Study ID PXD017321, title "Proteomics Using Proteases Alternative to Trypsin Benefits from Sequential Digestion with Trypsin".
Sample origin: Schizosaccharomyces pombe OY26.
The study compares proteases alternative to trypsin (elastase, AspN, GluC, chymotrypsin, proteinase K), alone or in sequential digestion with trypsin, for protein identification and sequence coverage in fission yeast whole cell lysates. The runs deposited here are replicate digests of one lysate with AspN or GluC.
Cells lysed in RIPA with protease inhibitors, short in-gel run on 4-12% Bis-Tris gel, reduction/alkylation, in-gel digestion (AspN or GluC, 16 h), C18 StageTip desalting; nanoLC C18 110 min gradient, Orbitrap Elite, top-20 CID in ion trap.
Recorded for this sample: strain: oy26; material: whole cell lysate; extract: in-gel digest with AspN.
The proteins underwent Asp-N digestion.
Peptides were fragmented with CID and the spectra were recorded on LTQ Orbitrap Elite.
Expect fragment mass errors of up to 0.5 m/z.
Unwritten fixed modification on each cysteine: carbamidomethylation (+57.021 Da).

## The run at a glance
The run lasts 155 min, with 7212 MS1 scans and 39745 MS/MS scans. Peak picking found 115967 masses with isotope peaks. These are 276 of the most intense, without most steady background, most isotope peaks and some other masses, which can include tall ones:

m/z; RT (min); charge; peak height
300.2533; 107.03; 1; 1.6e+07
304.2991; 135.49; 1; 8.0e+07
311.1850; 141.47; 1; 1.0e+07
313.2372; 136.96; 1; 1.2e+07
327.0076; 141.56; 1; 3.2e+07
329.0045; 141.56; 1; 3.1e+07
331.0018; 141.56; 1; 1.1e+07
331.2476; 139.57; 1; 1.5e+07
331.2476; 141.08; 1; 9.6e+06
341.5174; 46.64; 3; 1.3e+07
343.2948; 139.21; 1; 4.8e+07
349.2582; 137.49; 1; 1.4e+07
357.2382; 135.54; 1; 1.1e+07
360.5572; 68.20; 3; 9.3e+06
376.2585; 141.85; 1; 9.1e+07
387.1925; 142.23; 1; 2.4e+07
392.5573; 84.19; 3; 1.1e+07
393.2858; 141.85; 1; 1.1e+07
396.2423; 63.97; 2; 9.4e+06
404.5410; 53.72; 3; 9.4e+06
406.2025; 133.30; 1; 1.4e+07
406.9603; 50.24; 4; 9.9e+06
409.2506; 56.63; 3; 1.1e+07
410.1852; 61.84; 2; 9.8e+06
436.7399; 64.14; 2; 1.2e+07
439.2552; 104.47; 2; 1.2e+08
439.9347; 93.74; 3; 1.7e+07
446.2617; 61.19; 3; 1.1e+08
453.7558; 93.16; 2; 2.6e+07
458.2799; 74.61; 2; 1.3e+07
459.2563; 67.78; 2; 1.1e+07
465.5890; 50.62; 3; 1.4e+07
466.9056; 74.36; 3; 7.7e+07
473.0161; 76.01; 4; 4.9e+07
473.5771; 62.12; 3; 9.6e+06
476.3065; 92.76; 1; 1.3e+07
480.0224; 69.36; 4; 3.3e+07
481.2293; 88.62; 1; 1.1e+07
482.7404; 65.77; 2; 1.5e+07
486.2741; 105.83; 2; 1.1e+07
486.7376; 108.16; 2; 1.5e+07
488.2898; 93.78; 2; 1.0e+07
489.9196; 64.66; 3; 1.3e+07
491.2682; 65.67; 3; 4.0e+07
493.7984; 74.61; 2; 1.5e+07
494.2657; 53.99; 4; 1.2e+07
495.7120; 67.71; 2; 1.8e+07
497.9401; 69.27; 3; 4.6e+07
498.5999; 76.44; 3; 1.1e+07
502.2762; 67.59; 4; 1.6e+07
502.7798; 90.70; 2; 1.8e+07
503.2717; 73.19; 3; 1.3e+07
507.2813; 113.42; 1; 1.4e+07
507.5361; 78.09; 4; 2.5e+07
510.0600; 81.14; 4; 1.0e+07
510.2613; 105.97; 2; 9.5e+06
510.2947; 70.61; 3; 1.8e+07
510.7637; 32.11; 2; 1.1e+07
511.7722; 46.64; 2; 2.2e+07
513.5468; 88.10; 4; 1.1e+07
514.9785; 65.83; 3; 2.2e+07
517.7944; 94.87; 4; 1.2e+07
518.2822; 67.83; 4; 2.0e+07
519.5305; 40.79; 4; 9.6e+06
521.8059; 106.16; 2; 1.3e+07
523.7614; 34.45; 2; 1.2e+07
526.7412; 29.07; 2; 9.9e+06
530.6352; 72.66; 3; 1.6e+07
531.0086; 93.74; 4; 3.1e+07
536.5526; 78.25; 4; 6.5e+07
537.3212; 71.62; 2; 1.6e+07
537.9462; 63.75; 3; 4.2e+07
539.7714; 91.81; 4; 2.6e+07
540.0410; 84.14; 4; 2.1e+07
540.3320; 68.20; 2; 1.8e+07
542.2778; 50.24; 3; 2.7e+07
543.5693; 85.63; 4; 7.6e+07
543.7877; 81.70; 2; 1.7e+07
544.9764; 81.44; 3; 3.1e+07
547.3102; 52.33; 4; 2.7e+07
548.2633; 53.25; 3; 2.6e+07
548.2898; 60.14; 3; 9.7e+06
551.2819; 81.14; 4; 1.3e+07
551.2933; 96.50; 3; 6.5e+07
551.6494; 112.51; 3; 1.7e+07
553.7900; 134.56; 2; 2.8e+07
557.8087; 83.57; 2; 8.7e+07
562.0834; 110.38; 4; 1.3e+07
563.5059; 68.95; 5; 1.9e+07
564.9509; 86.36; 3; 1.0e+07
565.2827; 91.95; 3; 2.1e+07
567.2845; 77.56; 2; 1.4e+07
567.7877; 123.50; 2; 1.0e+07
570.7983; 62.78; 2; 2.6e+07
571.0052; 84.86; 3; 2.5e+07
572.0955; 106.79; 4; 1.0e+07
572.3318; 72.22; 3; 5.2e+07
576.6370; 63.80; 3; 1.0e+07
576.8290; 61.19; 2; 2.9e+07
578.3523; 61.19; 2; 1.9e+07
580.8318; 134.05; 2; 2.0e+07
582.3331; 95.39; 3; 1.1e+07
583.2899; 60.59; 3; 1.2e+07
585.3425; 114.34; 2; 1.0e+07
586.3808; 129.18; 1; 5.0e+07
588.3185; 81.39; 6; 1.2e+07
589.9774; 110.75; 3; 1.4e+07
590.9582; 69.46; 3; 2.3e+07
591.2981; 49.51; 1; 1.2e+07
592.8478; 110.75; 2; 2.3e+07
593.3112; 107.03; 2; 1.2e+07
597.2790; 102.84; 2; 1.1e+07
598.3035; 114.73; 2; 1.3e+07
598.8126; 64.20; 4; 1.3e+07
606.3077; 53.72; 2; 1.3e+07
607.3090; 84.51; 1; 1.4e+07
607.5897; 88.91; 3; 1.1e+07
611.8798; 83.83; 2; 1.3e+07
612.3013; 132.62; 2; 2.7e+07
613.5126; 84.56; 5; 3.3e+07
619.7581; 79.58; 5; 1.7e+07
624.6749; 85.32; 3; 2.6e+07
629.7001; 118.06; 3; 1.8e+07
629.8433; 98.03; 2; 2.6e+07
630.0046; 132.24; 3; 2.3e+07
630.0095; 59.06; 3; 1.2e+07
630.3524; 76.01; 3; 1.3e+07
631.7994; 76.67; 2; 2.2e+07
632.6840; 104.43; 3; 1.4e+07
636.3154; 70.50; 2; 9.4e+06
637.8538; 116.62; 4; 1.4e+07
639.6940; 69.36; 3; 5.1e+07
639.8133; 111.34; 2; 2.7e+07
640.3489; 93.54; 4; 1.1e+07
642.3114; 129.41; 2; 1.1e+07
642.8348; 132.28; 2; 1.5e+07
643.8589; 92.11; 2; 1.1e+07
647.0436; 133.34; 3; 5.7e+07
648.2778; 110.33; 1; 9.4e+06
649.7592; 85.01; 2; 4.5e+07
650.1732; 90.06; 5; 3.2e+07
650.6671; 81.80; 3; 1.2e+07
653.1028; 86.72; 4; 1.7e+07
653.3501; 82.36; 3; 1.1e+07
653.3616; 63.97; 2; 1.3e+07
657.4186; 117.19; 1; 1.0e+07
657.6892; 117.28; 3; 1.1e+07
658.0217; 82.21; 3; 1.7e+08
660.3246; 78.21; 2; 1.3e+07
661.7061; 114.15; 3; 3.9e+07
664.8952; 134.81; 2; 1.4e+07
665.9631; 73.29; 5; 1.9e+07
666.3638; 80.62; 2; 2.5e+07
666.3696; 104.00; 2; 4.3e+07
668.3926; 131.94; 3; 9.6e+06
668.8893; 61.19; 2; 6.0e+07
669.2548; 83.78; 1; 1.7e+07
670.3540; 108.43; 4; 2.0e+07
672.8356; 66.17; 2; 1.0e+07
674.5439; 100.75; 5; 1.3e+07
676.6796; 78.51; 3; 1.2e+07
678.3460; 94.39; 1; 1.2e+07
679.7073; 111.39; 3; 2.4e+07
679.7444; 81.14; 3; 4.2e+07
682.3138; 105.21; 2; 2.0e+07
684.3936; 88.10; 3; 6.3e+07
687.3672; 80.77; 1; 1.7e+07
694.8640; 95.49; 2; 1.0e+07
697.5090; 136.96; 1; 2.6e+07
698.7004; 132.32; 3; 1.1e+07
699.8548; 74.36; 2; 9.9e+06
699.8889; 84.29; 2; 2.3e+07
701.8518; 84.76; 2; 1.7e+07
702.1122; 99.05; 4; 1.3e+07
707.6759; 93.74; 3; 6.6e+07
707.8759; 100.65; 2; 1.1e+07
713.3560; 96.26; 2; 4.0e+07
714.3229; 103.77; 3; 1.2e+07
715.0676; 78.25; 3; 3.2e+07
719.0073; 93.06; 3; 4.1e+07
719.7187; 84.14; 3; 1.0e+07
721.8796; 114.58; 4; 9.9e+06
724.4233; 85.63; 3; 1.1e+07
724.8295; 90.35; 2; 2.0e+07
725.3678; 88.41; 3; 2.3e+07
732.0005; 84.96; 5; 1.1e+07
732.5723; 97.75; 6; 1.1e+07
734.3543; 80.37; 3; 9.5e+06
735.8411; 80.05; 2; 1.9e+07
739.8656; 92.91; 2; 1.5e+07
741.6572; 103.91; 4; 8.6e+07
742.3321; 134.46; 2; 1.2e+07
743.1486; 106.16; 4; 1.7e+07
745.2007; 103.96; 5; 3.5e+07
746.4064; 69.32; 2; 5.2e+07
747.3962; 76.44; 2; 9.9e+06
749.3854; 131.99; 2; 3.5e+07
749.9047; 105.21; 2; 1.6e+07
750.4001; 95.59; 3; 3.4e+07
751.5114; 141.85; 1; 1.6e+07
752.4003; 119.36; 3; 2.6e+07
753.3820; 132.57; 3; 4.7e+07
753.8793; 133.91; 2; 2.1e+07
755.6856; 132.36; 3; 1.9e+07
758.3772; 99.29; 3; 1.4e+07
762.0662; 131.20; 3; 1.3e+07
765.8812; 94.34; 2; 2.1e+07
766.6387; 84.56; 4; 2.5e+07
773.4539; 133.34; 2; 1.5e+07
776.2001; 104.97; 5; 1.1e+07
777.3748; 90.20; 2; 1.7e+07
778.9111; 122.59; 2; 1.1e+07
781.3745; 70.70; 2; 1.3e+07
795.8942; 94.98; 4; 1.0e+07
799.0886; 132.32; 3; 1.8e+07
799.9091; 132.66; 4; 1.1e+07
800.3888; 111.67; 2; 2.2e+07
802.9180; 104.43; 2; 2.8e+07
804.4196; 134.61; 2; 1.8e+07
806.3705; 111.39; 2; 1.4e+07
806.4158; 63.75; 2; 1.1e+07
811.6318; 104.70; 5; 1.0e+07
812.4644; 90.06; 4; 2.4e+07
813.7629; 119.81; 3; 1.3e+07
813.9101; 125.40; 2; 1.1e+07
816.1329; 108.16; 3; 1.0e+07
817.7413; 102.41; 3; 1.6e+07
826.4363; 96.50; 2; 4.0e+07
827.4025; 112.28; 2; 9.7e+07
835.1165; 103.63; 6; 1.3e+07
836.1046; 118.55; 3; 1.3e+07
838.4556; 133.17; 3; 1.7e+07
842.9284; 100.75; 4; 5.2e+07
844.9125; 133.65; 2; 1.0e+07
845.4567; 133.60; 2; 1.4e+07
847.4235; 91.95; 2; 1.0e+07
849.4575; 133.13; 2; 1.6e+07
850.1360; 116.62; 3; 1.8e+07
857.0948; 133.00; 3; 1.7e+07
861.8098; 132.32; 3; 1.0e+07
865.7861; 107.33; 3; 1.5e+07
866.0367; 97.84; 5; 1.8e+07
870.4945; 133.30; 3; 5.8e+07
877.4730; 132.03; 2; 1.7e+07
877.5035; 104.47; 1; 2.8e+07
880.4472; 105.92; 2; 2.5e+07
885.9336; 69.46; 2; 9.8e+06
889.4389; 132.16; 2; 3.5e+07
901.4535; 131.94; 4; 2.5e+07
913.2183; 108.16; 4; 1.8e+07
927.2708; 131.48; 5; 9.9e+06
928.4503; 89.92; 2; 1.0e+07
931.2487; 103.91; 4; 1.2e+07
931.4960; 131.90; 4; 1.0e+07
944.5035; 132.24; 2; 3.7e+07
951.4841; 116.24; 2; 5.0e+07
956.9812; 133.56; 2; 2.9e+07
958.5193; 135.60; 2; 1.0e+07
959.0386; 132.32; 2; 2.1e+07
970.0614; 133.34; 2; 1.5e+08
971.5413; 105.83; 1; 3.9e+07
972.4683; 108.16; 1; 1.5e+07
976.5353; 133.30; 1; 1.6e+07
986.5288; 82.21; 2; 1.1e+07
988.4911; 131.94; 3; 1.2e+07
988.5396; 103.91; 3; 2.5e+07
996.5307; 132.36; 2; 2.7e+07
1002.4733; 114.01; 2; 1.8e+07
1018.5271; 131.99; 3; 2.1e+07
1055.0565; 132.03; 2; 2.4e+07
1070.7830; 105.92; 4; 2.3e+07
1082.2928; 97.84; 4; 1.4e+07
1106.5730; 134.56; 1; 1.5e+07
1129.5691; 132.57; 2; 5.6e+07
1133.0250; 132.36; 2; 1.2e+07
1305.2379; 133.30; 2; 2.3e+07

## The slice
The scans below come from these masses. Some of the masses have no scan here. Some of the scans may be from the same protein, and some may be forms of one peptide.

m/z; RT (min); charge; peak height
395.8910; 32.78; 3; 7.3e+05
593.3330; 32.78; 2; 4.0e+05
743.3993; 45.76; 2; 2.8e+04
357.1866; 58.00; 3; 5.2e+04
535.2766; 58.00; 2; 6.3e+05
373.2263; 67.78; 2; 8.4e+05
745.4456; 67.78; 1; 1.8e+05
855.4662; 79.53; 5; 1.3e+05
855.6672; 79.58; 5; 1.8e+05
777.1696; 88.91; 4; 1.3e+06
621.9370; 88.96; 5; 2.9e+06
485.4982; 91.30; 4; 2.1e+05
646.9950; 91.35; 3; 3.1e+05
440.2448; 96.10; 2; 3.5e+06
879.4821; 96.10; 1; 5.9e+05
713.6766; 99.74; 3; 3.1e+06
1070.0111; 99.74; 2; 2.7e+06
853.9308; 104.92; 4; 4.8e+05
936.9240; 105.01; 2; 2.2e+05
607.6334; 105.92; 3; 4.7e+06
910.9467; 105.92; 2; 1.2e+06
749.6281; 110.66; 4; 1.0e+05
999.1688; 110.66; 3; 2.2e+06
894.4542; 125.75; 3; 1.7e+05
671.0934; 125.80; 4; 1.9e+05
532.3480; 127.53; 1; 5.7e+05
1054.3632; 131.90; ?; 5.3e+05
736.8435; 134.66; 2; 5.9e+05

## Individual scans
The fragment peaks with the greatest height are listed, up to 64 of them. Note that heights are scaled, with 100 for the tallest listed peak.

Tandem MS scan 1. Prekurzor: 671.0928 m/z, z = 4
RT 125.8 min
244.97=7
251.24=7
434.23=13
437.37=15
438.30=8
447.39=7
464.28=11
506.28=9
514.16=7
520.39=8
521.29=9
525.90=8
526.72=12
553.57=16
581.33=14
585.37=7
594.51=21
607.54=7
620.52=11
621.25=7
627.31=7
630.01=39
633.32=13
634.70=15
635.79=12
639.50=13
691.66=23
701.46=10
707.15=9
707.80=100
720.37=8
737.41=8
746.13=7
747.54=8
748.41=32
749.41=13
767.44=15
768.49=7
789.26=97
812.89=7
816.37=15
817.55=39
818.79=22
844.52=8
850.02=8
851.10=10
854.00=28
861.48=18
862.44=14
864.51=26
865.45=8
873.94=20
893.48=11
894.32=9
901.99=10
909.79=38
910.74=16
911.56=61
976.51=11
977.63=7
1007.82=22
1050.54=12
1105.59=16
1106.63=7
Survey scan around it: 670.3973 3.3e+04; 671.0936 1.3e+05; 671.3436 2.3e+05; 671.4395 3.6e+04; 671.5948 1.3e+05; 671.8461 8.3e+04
Fragment matches: 434.23 y4 | 525.90 y9^2+ | 553.57 b9^2+ | 581.33 y5 | 585.37 b5 | 594.51 y10^2+ | 691.66 b11^2+ | 707.80 y12^2+ | 720.37 a6 | 748.41 b6 | 767.44 y7 | 768.49 y7 13C | 789.26 y13^2+ | 816.37 b13^2+ | 861.48 b7 | 864.51 y8 | 865.45 y8 13C | 901.99 y15-H2O^2+ | 909.79 b14^2+ | 976.51 b8 | 977.63 b8 13C | 1007.82 b16^2+ | 1050.54 y9 | 1105.59 b9
Ranked matches:
#1 DLKLDYLDEYLIHWPVSFKTGE 0.99

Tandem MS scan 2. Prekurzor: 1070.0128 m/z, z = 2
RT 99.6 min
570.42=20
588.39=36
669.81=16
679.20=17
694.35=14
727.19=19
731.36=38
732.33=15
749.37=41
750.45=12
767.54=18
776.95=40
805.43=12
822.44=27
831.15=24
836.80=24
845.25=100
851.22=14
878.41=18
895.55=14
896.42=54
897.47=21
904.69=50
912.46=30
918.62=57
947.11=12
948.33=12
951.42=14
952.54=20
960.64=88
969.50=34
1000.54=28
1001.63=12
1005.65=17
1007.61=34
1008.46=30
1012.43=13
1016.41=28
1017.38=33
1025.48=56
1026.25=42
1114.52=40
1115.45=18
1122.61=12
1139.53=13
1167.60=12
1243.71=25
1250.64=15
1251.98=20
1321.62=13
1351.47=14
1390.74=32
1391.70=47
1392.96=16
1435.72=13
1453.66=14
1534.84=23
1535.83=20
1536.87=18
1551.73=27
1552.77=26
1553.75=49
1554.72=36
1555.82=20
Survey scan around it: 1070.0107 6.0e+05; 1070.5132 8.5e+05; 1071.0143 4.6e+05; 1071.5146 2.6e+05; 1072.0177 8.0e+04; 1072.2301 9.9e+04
Fragment matches: 570.42 b9^2+ or y5-H2O | 588.39 y5 | 669.81 b11^2+ | 731.36 b6-H2O | 749.37 b6 | 750.45 b6 13C | 878.41 b7-H2O | 896.42 b7 | 897.47 b7 13C | 912.46 y8-NH3 | 918.62 b15^2+ | 1000.54 y9 | 1001.63 y9 13C | 1005.65 y17^2+ | 1025.48 b8 | 1114.52 y10 | 1115.45 y10 13C | 1139.53 b9 | 1243.71 y11 | 1321.62 b11-NH3 | 1390.74 y12 | 1435.72 b12-NH3 | 1551.73 b13 | 1552.77 b13 13C | 1553.75 y13 | 1554.72 y13 13C
Ranked matches:
#1 [+42.0106]-SAEQKYFENAQNVHFTLA 0.99

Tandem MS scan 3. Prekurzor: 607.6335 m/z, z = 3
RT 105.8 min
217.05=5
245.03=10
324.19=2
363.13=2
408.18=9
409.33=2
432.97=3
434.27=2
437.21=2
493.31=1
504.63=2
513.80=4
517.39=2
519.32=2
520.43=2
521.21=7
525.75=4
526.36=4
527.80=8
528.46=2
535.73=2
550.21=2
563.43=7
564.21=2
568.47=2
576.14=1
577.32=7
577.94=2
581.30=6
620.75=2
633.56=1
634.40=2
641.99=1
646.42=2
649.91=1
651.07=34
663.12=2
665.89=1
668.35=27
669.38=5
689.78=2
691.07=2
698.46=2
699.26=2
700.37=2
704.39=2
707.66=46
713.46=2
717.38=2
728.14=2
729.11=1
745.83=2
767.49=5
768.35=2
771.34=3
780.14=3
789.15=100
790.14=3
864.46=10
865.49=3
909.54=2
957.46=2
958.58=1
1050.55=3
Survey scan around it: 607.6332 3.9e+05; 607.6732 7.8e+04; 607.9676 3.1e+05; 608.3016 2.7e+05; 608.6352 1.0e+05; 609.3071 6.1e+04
Against scan 1, the neutral mass is about 860.46 Da lighter. Shared peaks include scan 1's y4, y5, y7, y8, y9, y9^2+, y12^2+ and y13^2+. Moved by the same mass, divided by the ion's charge: scan 1's b9 to 245.03 (b2 here), b16^2+ to 577.32 (b9^2+ here).
Fragment matches: 217.05 a2 | 245.03 b2 | 408.18 b3 | 409.33 b3 13C | 432.97 y8^2+ | 434.27 y4 | 521.21 b4 | 525.75 y9^2+ | 527.80 b8^2+ | 577.32 b9^2+ | 581.30 y5 | 634.40 b5 | 651.07 y11^2+ | 668.35 y6 | 669.38 y6 13C | 707.66 y12^2+ | 767.49 y7 | 768.35 y7 13C | 771.34 b6 | 789.15 y13^2+ | 864.46 y8 | 865.49 y8 13C | 957.46 b7 | 958.58 b7 13C | 1050.55 y9
Ranked matches:
#1 DEYLIHWPVSFKTGE 0.99

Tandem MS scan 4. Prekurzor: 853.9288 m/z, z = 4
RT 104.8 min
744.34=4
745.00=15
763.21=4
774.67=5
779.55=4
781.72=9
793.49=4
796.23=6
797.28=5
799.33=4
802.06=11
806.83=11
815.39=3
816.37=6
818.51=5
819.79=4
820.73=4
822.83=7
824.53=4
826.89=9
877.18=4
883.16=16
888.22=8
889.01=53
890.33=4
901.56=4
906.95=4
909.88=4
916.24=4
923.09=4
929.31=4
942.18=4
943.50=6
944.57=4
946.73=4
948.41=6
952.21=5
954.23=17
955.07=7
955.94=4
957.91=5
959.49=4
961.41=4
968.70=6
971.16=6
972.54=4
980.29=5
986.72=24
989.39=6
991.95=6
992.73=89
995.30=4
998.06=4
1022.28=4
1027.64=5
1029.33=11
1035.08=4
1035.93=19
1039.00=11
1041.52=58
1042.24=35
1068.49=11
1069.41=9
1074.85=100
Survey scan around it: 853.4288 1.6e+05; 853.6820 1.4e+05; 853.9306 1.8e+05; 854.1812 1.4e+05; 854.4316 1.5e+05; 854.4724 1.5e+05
Fragment matches: -
Ranked matches: none found

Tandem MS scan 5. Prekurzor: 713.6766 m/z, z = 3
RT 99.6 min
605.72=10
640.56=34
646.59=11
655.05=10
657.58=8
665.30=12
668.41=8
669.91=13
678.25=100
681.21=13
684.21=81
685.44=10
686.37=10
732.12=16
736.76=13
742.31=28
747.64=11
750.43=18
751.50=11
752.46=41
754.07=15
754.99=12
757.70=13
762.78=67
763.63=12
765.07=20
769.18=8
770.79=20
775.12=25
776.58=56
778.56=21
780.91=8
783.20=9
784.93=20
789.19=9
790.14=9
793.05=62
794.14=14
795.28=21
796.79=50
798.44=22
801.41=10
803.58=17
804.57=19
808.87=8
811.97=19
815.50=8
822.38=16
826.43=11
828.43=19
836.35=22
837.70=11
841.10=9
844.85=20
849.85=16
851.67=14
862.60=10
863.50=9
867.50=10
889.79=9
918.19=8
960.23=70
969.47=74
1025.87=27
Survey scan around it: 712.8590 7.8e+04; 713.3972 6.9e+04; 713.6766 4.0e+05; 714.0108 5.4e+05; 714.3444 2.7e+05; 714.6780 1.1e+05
Fragment matches: 669.91 b11^2+ | 684.21 b17^3+ | 776.58 b13^2+ | 801.41 y7 | 844.85 b14^2+
Ranked matches:
#1 [+42.0106]-SAEQKYFENAQNVHFTLA 0.90

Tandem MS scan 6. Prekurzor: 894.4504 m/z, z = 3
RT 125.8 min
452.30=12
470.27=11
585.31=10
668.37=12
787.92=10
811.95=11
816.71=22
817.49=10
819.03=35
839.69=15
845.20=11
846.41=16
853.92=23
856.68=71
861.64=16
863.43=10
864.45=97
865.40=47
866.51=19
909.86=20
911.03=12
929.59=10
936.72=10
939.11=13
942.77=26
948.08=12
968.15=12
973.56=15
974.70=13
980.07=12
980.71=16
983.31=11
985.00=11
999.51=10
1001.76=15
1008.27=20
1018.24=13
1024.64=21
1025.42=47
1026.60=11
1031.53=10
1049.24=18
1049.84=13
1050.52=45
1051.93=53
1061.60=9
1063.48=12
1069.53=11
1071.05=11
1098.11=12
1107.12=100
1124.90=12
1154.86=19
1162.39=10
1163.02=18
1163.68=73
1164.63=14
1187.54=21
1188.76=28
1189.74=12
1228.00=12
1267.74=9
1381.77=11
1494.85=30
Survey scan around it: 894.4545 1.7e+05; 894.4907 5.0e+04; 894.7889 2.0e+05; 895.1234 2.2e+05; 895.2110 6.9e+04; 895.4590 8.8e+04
Same neutral mass as scan 1, at another charge and at about the same time. The peaks in common include that scan's b5, b13^2+, y8 and y9.
Fragment matches: 452.30 b4-H2O | 470.27 b4 | 585.31 b5 | 668.37 y6 | 816.71 b13^2+ | 846.41 y8-H2O | 853.92 y14^2+ | 864.45 y8 | 865.40 y8 13C | 1049.24 y17^2+ | 1050.52 y9 | 1124.90 b18^2+ | 1163.02 y19^2+ | 1187.54 y10 | 1188.76 b19^2+ | 1267.74 b21^2+ | 1381.77 b11 | 1494.85 b12
Ranked matches:
#1 DLKLDYLDEYLIHWPVSFKTGE 0.99

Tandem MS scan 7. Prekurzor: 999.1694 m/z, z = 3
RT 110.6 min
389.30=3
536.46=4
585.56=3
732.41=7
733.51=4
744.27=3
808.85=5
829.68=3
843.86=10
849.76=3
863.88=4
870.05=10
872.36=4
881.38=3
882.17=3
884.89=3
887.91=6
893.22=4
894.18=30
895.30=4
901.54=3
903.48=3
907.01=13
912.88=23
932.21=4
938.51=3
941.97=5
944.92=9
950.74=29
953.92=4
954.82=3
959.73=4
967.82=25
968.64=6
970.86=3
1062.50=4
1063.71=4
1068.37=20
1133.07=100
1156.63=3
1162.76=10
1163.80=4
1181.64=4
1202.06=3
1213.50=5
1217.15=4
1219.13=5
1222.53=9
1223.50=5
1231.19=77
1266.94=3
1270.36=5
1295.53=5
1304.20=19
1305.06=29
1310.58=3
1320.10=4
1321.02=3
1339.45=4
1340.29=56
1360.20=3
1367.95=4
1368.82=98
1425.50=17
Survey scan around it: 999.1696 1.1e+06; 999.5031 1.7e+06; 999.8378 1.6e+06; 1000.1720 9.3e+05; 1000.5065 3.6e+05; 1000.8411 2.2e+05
Fragment matches: 389.30 y4 | 536.46 y5 | 732.41 y7 | 733.51 y7 13C | 843.86 b15^2+ | 870.05 b23^3+ | 894.18 b16^2+ | 912.88 b25^3+ | 967.82 b17^2+ | 1062.50 y10 | 1068.37 b19^2+ | 1162.76 y21^2+ | 1219.13 y22^2+ | 1304.20 b23^2+ | 1310.58 y12
Ranked matches:
#1 DEINSIGIRARFNQATFSNEPVFAGLE 0.99

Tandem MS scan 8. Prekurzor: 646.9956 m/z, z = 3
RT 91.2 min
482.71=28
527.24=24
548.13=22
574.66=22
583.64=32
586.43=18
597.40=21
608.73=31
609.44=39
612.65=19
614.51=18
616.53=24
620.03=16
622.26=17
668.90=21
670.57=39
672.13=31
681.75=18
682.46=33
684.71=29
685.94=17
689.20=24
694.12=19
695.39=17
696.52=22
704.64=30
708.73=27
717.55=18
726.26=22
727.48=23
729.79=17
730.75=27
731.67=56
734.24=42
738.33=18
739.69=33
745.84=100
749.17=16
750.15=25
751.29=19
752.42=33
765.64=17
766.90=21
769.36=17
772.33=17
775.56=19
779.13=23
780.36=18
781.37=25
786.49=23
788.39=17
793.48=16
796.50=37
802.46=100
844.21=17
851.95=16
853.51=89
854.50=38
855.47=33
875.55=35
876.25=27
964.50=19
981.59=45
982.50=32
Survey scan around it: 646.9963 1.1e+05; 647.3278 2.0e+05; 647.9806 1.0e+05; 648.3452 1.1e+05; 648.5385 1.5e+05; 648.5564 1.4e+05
Fragment matches: 608.73 y16^3+ | 612.65 b11^2+ | 682.46 b6 | 738.33 y13^2+ | 745.84 b13^2+ | 781.37 b7 | 875.55 b15^2+
Ranked matches:
#1 DGYKAFVSNLKEHIFNG 0.99

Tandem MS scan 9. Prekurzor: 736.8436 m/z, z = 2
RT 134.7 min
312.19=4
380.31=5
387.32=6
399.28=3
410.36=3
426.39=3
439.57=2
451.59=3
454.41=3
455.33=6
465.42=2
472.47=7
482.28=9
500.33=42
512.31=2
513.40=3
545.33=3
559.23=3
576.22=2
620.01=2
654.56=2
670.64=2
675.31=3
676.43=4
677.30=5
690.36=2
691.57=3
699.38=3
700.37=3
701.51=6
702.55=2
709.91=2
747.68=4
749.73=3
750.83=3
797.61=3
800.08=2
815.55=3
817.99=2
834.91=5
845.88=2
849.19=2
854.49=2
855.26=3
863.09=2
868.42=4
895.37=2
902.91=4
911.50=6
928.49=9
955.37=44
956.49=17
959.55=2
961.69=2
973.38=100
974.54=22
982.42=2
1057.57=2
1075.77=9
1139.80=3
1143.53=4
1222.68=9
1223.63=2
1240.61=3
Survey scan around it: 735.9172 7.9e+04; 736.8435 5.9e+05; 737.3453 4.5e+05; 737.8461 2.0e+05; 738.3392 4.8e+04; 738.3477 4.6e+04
Fragment matches: 312.19 b3-H2O | 380.31 y3-H2O | 387.32 b4 | 472.47 a5 | 482.28 b5-H2O | 500.33 b5 | 545.33 y4 | 676.43 y5 | 797.61 b8 | 928.49 b9 | 973.38 y8 | 974.54 y8 13C | 1057.57 b10-H2O | 1075.77 b10 | 1143.53 y10 | 1222.68 b11 | 1223.63 b11 13C
Ranked matches:
#1 DTLGLPEAMFFMT 0.99

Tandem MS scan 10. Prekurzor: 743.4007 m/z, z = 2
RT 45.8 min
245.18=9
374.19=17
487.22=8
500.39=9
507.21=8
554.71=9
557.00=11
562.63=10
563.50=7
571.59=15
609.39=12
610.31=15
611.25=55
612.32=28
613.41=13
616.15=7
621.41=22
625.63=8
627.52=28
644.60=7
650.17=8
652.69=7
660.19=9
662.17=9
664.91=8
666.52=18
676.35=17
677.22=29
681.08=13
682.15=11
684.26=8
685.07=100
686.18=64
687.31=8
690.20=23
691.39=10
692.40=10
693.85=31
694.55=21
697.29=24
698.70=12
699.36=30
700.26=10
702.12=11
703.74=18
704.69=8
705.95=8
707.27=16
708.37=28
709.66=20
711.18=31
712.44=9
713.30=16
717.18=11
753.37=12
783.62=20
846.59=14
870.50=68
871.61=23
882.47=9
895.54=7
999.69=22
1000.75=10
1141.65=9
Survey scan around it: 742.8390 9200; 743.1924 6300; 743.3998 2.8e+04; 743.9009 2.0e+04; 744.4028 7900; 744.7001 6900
Fragment matches: 245.18 b2 | 374.19 b3 | 487.22 b4 | 500.39 y9^2+ | 557.00 y10^2+ | 616.15 b5 | 685.07 b12^2+ | 783.62 y7 | 870.50 y8 | 871.61 y8 13C | 999.69 y9 | 1000.75 y9 13C | 1141.65 b10
Ranked matches:
#1 DEELESGPKRVKV 0.99

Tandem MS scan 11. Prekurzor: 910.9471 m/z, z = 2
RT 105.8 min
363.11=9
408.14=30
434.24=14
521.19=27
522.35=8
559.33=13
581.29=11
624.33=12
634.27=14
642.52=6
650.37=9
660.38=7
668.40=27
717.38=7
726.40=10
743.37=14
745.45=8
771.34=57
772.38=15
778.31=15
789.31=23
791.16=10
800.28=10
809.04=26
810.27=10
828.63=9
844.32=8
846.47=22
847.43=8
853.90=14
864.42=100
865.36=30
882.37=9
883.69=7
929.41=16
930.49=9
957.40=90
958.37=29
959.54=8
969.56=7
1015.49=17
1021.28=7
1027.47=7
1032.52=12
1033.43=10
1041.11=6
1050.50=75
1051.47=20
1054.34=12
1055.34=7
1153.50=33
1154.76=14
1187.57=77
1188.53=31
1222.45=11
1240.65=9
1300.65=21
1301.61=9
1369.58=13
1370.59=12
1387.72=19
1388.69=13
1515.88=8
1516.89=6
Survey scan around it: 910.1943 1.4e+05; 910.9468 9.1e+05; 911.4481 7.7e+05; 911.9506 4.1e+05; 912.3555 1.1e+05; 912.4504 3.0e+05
The same neutral mass as scan 3, at another charge and at about the same time. The peaks in common include that scan's b5, b6, b7, y4, y5, y6, y8 and y9.
Fragment matches: 408.14 b3 | 434.24 y4 | 521.19 b4 | 522.35 b4 13C | 581.29 y5 | 634.27 b5 | 650.37 y6-H2O | 668.40 y6 | 743.37 a6 | 771.34 b6 | 772.38 b6 13C | 809.04 b13^2+ | 844.32 y14-H2O^2+ | 846.47 y8-H2O | 853.90 y14^2+ | 864.42 y8 | 865.36 y8 13C | 929.41 a7 | 957.40 b7 | 958.37 b7 13C | 1032.52 y9-H2O | 1033.43 y9-H2O 13C | 1050.50 y9 | 1051.47 y9 13C | 1054.34 b8 | 1055.34 b8 13C | 1153.50 b9 | 1187.57 y10 | 1188.53 y10 13C | 1240.65 b10 | 1300.65 y11 | 1301.61 y11 13C | 1369.58 b11-H2O | 1370.59 b11-H2O 13C | 1387.72 b11 | 1388.69 b11 13C | 1515.88 b12 | 1516.89 b12 13C
Ranked matches:
#1 DEYLIHWPVSFKTGE 0.99

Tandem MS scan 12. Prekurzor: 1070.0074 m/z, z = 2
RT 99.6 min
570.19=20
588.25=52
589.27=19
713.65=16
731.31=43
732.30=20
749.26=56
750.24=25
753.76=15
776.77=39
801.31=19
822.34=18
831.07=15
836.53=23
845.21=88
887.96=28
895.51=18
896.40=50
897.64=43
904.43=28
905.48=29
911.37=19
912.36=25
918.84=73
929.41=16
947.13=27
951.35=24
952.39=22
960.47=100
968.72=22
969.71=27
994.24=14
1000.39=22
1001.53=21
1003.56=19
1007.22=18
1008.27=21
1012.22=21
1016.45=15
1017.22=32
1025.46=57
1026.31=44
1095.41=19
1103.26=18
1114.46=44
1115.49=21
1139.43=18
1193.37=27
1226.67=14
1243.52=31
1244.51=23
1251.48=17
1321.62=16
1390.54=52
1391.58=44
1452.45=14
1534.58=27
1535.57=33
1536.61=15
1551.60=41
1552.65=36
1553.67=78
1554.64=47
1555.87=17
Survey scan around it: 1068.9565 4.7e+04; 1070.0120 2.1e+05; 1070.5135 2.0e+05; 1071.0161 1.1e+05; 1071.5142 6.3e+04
Same precursor as scan 2 and at about the same time. Recurring here: that scan's b9, b13, y5, y9, y10, y11, y12 and y13.
Fragment matches: 570.19 y5-H2O or b9^2+ | 588.25 y5 | 589.27 y5 13C | 731.31 b6-H2O | 749.26 b6 | 750.24 b6 13C | 801.31 y7 | 896.40 b7 | 905.48 y15^2+ | 911.37 y8-H2O | 912.36 y8-NH3 | 929.41 y8 | 1000.39 y9 | 1008.27 b8-NH3 | 1025.46 b8 | 1026.31 b8 13C | 1114.46 y10 | 1115.49 y10 13C | 1139.43 b9 | 1193.37 b10-NH3 | 1243.52 y11 | 1244.51 y11 13C | 1390.54 y12 | 1391.58 y12 13C | 1452.45 b12 | 1534.58 b13-NH3 | 1551.60 b13 | 1552.65 b13 13C | 1553.67 y13 | 1554.64 y13 13C
Ranked matches:
#1 [+42.0106]-SAEQKYFENAQNVHFTLA 0.99

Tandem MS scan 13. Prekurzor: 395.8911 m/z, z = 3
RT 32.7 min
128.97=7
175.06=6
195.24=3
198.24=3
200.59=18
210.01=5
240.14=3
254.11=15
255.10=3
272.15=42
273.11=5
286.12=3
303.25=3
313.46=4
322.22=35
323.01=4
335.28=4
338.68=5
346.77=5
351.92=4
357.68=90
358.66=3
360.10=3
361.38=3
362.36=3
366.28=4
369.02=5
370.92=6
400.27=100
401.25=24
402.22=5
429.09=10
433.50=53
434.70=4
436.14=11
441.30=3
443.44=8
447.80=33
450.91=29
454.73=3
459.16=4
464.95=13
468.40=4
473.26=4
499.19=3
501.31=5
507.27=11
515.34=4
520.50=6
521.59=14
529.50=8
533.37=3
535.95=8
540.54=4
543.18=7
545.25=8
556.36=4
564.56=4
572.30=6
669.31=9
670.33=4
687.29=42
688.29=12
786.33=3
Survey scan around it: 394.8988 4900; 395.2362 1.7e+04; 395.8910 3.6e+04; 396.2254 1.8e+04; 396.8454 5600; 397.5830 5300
Fragment matches: 200.59 y3^2+ | 272.15 b5^2+ | 303.25 y2 | 322.22 y6^2+ | 357.68 y10^3+ | 400.27 y3 | 401.25 y3 13C | 450.91 y8^2+ | 507.27 y9^2+ | 535.95 y10^2+ | 543.18 b5 | 556.36 y5 | 669.31 b7-H2O | 670.33 b7-H2O 13C | 687.29 b7 | 688.29 b7 13C | 786.33 b8
Ranked matches:
#1 DGIKESGVPRK 0.99

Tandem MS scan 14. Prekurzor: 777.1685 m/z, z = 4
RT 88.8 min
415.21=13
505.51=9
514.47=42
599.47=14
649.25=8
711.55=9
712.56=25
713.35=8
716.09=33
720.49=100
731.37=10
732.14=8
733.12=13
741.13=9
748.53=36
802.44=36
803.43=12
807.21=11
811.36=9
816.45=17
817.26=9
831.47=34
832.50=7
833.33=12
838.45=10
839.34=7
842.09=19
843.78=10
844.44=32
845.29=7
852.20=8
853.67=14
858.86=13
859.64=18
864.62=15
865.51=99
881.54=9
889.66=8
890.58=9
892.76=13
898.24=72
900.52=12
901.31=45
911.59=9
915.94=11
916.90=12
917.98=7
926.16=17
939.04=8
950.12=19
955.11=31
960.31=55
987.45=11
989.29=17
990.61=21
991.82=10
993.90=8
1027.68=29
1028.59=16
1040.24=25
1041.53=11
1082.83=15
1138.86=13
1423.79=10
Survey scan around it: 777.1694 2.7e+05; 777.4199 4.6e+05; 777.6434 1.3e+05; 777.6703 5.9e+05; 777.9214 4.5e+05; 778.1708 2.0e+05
Fragment matches: 415.21 b3 | 514.47 b4 or y9^2+ | 599.47 y11^2+ | 712.56 y13^2+ | 731.37 y6 | 802.44 y7 | 803.43 y7 13C | 816.45 y15^2+ | 831.47 y22^3+ | 842.09 b14^2+ | 852.20 y16^2+ | 881.54 b15-H2O^2+ | 890.58 b15^2+ | 898.24 y24^3+ | 915.94 b24^3+ | 955.11 b16^2+ | 960.31 y25^3+ | 987.45 b26^3+ | 989.29 y18^2+ | 990.61 b17^2+ | 1027.68 y9 | 1028.59 y9 13C | 1040.24 b18^2+ | 1138.86 y20^2+ | 1423.79 y13 or b25^2+
Ranked matches:
#1 DIWVTSKLWCNAHAPEAVPKALEKTLK 0.99

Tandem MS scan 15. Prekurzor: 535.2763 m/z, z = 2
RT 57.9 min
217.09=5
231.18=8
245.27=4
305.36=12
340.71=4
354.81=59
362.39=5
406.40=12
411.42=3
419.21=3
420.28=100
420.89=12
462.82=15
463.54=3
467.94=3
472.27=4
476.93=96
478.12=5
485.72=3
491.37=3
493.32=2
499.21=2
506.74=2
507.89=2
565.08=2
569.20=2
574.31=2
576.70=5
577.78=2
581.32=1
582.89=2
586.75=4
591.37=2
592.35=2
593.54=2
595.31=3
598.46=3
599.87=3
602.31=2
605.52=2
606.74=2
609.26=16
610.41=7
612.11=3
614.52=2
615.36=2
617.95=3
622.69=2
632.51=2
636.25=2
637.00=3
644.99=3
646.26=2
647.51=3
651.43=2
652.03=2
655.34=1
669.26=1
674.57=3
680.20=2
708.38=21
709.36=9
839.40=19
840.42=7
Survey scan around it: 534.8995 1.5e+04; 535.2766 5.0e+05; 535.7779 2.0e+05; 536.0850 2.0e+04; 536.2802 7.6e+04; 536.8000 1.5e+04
Fragment matches: 231.18 y2 | 305.36 b5^2+ | 354.81 b6^2+ | 420.28 b7^2+ | 472.27 b4 | 476.93 b8^2+ | 591.37 b5-H2O | 598.46 y5 | 609.26 b5 | 610.41 b5 13C | 708.38 b6 | 839.40 b7 | 840.42 b7 13C
Ranked matches:
#1 DRAEHVMLV 0.95

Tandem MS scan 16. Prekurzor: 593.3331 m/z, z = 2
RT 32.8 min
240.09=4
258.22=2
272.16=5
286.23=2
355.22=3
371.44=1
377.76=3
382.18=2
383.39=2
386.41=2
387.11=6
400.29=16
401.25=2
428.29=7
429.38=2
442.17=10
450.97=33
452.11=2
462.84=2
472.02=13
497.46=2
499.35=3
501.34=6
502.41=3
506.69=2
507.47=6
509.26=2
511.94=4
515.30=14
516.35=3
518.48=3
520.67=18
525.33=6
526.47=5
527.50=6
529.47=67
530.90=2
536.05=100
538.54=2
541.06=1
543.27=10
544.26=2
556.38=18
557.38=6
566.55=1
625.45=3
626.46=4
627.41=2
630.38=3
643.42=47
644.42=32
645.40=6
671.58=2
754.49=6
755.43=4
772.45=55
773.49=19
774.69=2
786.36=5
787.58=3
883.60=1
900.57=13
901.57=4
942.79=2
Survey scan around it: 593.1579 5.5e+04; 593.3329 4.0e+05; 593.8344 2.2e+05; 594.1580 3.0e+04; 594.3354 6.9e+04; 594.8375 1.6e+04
The same neutral mass as scan 13, at another charge and at about the same time. Shared peaks include that scan's b5, b8, y3, y5, y8^2+, y9^2+ and y10^2+.
Fragment matches: 258.22 a3 | 382.18 y3-H2O | 400.29 y3 | 401.25 y3 13C | 442.17 b9^2+ or y8-H2O^2+ | 450.97 y8^2+ | 499.35 y4 | 507.47 y9^2+ | 515.30 a5 | 525.33 b5-H2O | 536.05 y10^2+ | 543.27 b5 | 544.26 b5 13C | 556.38 y5 | 557.38 y5 13C | 625.45 y6-H2O | 626.46 y6-NH3 | 630.38 b6 | 643.42 y6 | 754.49 y7-H2O | 772.45 y7 | 773.49 y7 13C | 786.36 b8 | 900.57 y8 | 901.57 y8 13C
Ranked matches:
#1 DGIKESGVPRK 0.99

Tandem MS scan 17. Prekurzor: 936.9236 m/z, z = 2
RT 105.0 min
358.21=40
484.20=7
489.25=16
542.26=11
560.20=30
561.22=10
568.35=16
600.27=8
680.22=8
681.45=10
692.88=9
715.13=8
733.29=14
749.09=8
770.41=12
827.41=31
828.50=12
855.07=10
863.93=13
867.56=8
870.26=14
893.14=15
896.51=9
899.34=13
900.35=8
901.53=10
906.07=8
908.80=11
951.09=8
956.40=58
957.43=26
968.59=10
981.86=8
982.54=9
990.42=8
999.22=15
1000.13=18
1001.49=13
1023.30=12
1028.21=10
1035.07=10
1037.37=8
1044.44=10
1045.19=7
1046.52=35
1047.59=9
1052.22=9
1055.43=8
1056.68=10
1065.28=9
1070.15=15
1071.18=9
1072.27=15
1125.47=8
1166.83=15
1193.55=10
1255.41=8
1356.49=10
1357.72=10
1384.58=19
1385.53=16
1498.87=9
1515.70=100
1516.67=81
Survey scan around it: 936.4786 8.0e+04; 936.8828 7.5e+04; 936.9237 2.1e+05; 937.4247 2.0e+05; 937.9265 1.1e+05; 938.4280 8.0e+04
Fragment matches: 358.21 y3 | 489.25 y4 | 600.27 y5-H2O | 680.22 b5 | 692.88 b11^2+ | 827.41 b6 | 828.50 b6 13C | 956.40 b7 | 957.43 b7 13C | 1046.52 y9 | 1047.59 y9 13C | 1193.55 y10 | 1255.41 b10 | 1356.49 y11 | 1384.58 b11 | 1385.53 b11 13C | 1515.70 b12 | 1516.67 b12 13C
Ranked matches:
#1 DCIKYFEPTTEMPLE 0.99

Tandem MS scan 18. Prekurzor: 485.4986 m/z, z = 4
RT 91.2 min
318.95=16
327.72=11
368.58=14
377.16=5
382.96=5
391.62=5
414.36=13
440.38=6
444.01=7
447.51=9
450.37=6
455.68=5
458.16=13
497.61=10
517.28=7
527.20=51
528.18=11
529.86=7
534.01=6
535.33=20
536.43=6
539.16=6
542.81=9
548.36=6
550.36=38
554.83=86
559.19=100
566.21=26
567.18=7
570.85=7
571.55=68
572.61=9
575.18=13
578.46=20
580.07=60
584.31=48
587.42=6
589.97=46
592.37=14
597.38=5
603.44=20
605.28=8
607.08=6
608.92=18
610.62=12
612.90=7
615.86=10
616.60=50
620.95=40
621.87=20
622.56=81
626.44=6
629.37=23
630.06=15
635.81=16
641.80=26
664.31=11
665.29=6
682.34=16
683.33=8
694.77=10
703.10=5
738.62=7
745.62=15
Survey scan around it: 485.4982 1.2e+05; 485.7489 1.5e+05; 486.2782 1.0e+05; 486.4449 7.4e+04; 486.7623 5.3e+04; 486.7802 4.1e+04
The same neutral mass as scan 8, in a different charge state and at about the same time. The peaks in common include that scan's b6, b13^2+ and y13^2+.
Fragment matches: 450.37 y4 | 517.28 b5-H2O | 548.36 b10^2+ | 580.07 y10^2+ | 584.31 b15^3+ | 587.42 y5 | 589.97 y15^3+ | 629.37 y11^2+ | 664.31 b6-H2O | 682.34 b6 | 683.33 b6 13C | 703.10 y12^2+ | 738.62 y13^2+ | 745.62 b13^2+
Ranked matches:
#1 DGYKAFVSNLKEHIFNG 0.99

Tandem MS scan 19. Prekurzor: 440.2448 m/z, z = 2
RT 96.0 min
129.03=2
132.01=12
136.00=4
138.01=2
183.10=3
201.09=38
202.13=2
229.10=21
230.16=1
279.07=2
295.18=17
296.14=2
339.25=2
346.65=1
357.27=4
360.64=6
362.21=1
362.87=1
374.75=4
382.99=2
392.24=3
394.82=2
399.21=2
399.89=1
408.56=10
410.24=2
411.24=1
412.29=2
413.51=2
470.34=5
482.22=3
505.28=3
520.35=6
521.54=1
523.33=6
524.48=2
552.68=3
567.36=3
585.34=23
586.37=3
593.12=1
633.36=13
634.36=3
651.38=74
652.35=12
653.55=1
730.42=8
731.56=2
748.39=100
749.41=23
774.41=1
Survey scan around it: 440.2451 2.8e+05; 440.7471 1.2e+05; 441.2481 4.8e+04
Fragment matches: 132.01 y1 | 136.00 imm Y | 201.09 a2 | 229.10 b2 | 295.18 y2 | 339.25 b3-H2O | 357.27 b3 | 392.24 y3-H2O | 410.24 y3 | 470.34 b4 | 505.28 y4-H2O | 523.33 y4 | 524.48 y4 13C | 567.36 b5-H2O | 585.34 b5 | 586.37 b5 13C | 633.36 y5-H2O | 651.38 y5 | 652.35 y5 13C | 730.42 b6-H2O | 731.56 b6-H2O 13C | 748.39 b6 | 749.41 b6 13C
Ranked matches:
#1 DLKLDYL 0.99

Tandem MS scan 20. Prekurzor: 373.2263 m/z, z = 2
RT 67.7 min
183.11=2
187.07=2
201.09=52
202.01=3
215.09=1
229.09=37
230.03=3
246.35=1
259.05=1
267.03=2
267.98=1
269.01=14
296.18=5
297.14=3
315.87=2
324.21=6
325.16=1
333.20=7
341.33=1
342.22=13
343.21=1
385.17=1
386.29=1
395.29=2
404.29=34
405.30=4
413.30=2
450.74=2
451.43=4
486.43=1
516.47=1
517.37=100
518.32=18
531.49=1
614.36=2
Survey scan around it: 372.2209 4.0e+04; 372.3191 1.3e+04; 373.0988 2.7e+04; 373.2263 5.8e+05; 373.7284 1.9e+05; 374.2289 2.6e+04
Fragment matches: 201.09 a2 | 229.09 b2 | 324.21 b3-H2O | 333.20 y3 | 342.22 b3 | 404.29 y4 | 405.30 y4 13C | 517.37 y5 | 518.32 y5 13C
Ranked matches:
#1 DLLASVK 0.99

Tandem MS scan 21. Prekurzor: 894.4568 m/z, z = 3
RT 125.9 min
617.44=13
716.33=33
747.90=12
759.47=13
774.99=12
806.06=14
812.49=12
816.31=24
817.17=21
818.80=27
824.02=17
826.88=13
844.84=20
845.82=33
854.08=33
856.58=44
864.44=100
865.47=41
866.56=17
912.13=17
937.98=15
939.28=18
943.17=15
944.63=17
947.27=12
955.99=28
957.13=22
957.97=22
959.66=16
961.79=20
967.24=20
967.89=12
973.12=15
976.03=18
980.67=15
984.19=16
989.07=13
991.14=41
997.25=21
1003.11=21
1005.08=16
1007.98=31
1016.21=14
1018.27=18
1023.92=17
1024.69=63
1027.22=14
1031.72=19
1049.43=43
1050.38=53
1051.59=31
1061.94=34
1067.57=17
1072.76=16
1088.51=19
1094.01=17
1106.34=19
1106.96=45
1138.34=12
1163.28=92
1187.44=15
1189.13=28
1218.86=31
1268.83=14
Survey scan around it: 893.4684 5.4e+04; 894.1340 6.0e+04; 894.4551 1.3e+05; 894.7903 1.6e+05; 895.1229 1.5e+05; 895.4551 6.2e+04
The same neutral mass as scan 1, at another charge and at about the same time. The peaks in common include scan 1's b16^2+, y8 and y9.
Fragment matches: 747.90 b12^2+ | 845.82 b21^3+ | 864.44 y8 | 865.47 y8 13C | 1007.98 b16^2+ | 1049.43 y17^2+ | 1050.38 y9 | 1088.51 b9-NH3 | 1106.96 y18^2+ | 1163.28 y19^2+ | 1187.44 y10
Ranked matches:
#1 DLKLDYLDEYLIHWPVSFKTGE 0.99

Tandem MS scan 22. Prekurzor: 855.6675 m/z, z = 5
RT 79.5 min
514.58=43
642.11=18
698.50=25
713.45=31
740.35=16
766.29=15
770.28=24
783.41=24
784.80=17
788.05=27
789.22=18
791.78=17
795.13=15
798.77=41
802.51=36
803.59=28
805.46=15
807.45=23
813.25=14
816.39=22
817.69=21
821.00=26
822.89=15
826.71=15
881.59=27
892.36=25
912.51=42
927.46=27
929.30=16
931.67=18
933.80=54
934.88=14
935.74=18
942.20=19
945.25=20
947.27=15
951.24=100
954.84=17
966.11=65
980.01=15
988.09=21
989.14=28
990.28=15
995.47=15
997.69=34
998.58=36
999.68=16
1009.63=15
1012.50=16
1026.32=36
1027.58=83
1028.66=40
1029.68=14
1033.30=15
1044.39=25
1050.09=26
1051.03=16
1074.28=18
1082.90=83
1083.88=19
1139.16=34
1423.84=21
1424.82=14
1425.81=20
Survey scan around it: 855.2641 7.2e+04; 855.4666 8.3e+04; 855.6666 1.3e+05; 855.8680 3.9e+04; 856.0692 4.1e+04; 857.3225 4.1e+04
Fragment matches: 514.58 y9^2+ | 642.11 b12^2+ | 802.51 y7 | 989.14 y18^2+ | 997.69 y26^3+ | 1009.63 y9-H2O | 1027.58 y9 | 1028.66 y9 13C | 1082.90 b29^3+ | 1423.84 y13 | 1424.82 y13 13C
Ranked matches:
#1 DGIKESGVPRKDIWVTSKLWCNAHAPEAVPKALEKTLK picked at isotope +2 0.85

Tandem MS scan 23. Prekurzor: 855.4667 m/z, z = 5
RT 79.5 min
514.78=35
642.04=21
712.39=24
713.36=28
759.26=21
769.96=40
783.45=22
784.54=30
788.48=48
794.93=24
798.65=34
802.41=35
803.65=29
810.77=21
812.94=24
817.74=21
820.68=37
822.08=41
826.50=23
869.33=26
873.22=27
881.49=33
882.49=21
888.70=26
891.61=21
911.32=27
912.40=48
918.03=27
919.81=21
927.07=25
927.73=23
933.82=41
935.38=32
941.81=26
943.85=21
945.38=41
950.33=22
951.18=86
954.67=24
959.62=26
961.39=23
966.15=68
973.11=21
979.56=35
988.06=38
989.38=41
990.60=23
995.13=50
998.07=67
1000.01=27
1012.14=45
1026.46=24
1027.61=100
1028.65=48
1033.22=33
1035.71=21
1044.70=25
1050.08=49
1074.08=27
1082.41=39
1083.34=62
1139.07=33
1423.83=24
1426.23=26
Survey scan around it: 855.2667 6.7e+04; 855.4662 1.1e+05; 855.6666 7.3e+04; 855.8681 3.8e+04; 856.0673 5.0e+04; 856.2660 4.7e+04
Fragment matches: 642.04 b12^2+ | 712.39 y13^2+ | 713.36 y6-H2O | 802.41 y7 | 881.49 b23^3+ | 891.61 b16^2+ | 927.07 b24^3+ | 1027.61 y9 | 1028.65 y9 13C | 1082.41 y19^2+ | 1139.07 y20^2+ | 1423.83 y13
Ranked matches:
#1 DGIKESGVPRKDIWVTSKLWCNAHAPEAVPKALEKTLK picked at isotope +1 0.85
#2 DGIKESGVPRKDIWVTSKLWCN[+0.9840]AHAPEAVPKALEKTLK 0.05
The 1 Da shift has two readings: isotope or deamidation.

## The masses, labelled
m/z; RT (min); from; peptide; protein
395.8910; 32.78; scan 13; DGIKESGVPRK; SPAC26F1.07
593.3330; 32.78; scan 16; DGIKESGVPRK; SPAC26F1.07
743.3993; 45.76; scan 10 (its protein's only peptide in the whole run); DEELESGPKRVKV; nop9 (rests on one peptide)
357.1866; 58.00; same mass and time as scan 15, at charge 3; DRAEHVMLV; trp3
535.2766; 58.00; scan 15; DRAEHVMLV; trp3
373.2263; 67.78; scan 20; DLLASVK; trp3
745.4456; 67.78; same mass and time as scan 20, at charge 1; DLLASVK; trp3
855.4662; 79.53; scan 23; DGIKESGVPRKDIWVTSKLWCNAHAPEAVPKALEKTLK picked at isotope +1; SPAC26F1.07
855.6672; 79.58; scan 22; DGIKESGVPRKDIWVTSKLWCNAHAPEAVPKALEKTLK picked at isotope +2; SPAC26F1.07
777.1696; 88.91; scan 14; DIWVTSKLWCNAHAPEAVPKALEKTLK; SPAC26F1.07
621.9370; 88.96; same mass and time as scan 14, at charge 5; DIWVTSKLWCNAHAPEAVPKALEKTLK; SPAC26F1.07
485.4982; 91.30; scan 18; DGYKAFVSNLKEHIFNG; trp3
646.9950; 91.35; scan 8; DGYKAFVSNLKEHIFNG; trp3
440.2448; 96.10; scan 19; DLKLDYL; SPAC26F1.07
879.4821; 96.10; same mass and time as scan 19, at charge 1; DLKLDYL; SPAC26F1.07
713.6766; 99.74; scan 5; [+42.0106]-SAEQKYFENAQNVHFTLA; SPAC26F1.07
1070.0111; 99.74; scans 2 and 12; [+42.0106]-SAEQKYFENAQNVHFTLA; SPAC26F1.07
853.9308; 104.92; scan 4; unknown; -
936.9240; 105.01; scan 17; DCIKYFEPTTEMPLE; trp3
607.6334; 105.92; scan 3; DEYLIHWPVSFKTGE; SPAC26F1.07
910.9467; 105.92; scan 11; DEYLIHWPVSFKTGE; SPAC26F1.07
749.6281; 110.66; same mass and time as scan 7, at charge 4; DEINSIGIRARFNQATFSNEPVFAGLE; SPAC26F1.07
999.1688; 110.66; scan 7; DEINSIGIRARFNQATFSNEPVFAGLE; SPAC26F1.07
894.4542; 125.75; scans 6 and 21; DLKLDYLDEYLIHWPVSFKTGE; SPAC26F1.07
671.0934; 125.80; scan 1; DLKLDYLDEYLIHWPVSFKTGE; SPAC26F1.07
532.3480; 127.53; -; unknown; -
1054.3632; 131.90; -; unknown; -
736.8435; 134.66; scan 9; DTLGLPEAMFFMT; trp3

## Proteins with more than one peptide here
- Scans 1, 2, 3, 5, 6, 7, 11, 12, 13, 14, 16, 19, 21, 22 and 23: 8 peptides of Uncharacterized oxidoreductase C26F1.07 (SPAC26F1.07, Q10494). These scans cover residues 2-19, 68-127 and 291-317 of its 321 residues.
- Scans 8, 9, 15, 17, 18 and 20: 5 peptides of Probable anthranilate synthase component 1 (trp3, O94582). These scans cover residues 115-142, 213-229 and 314-329 of its 489 residues.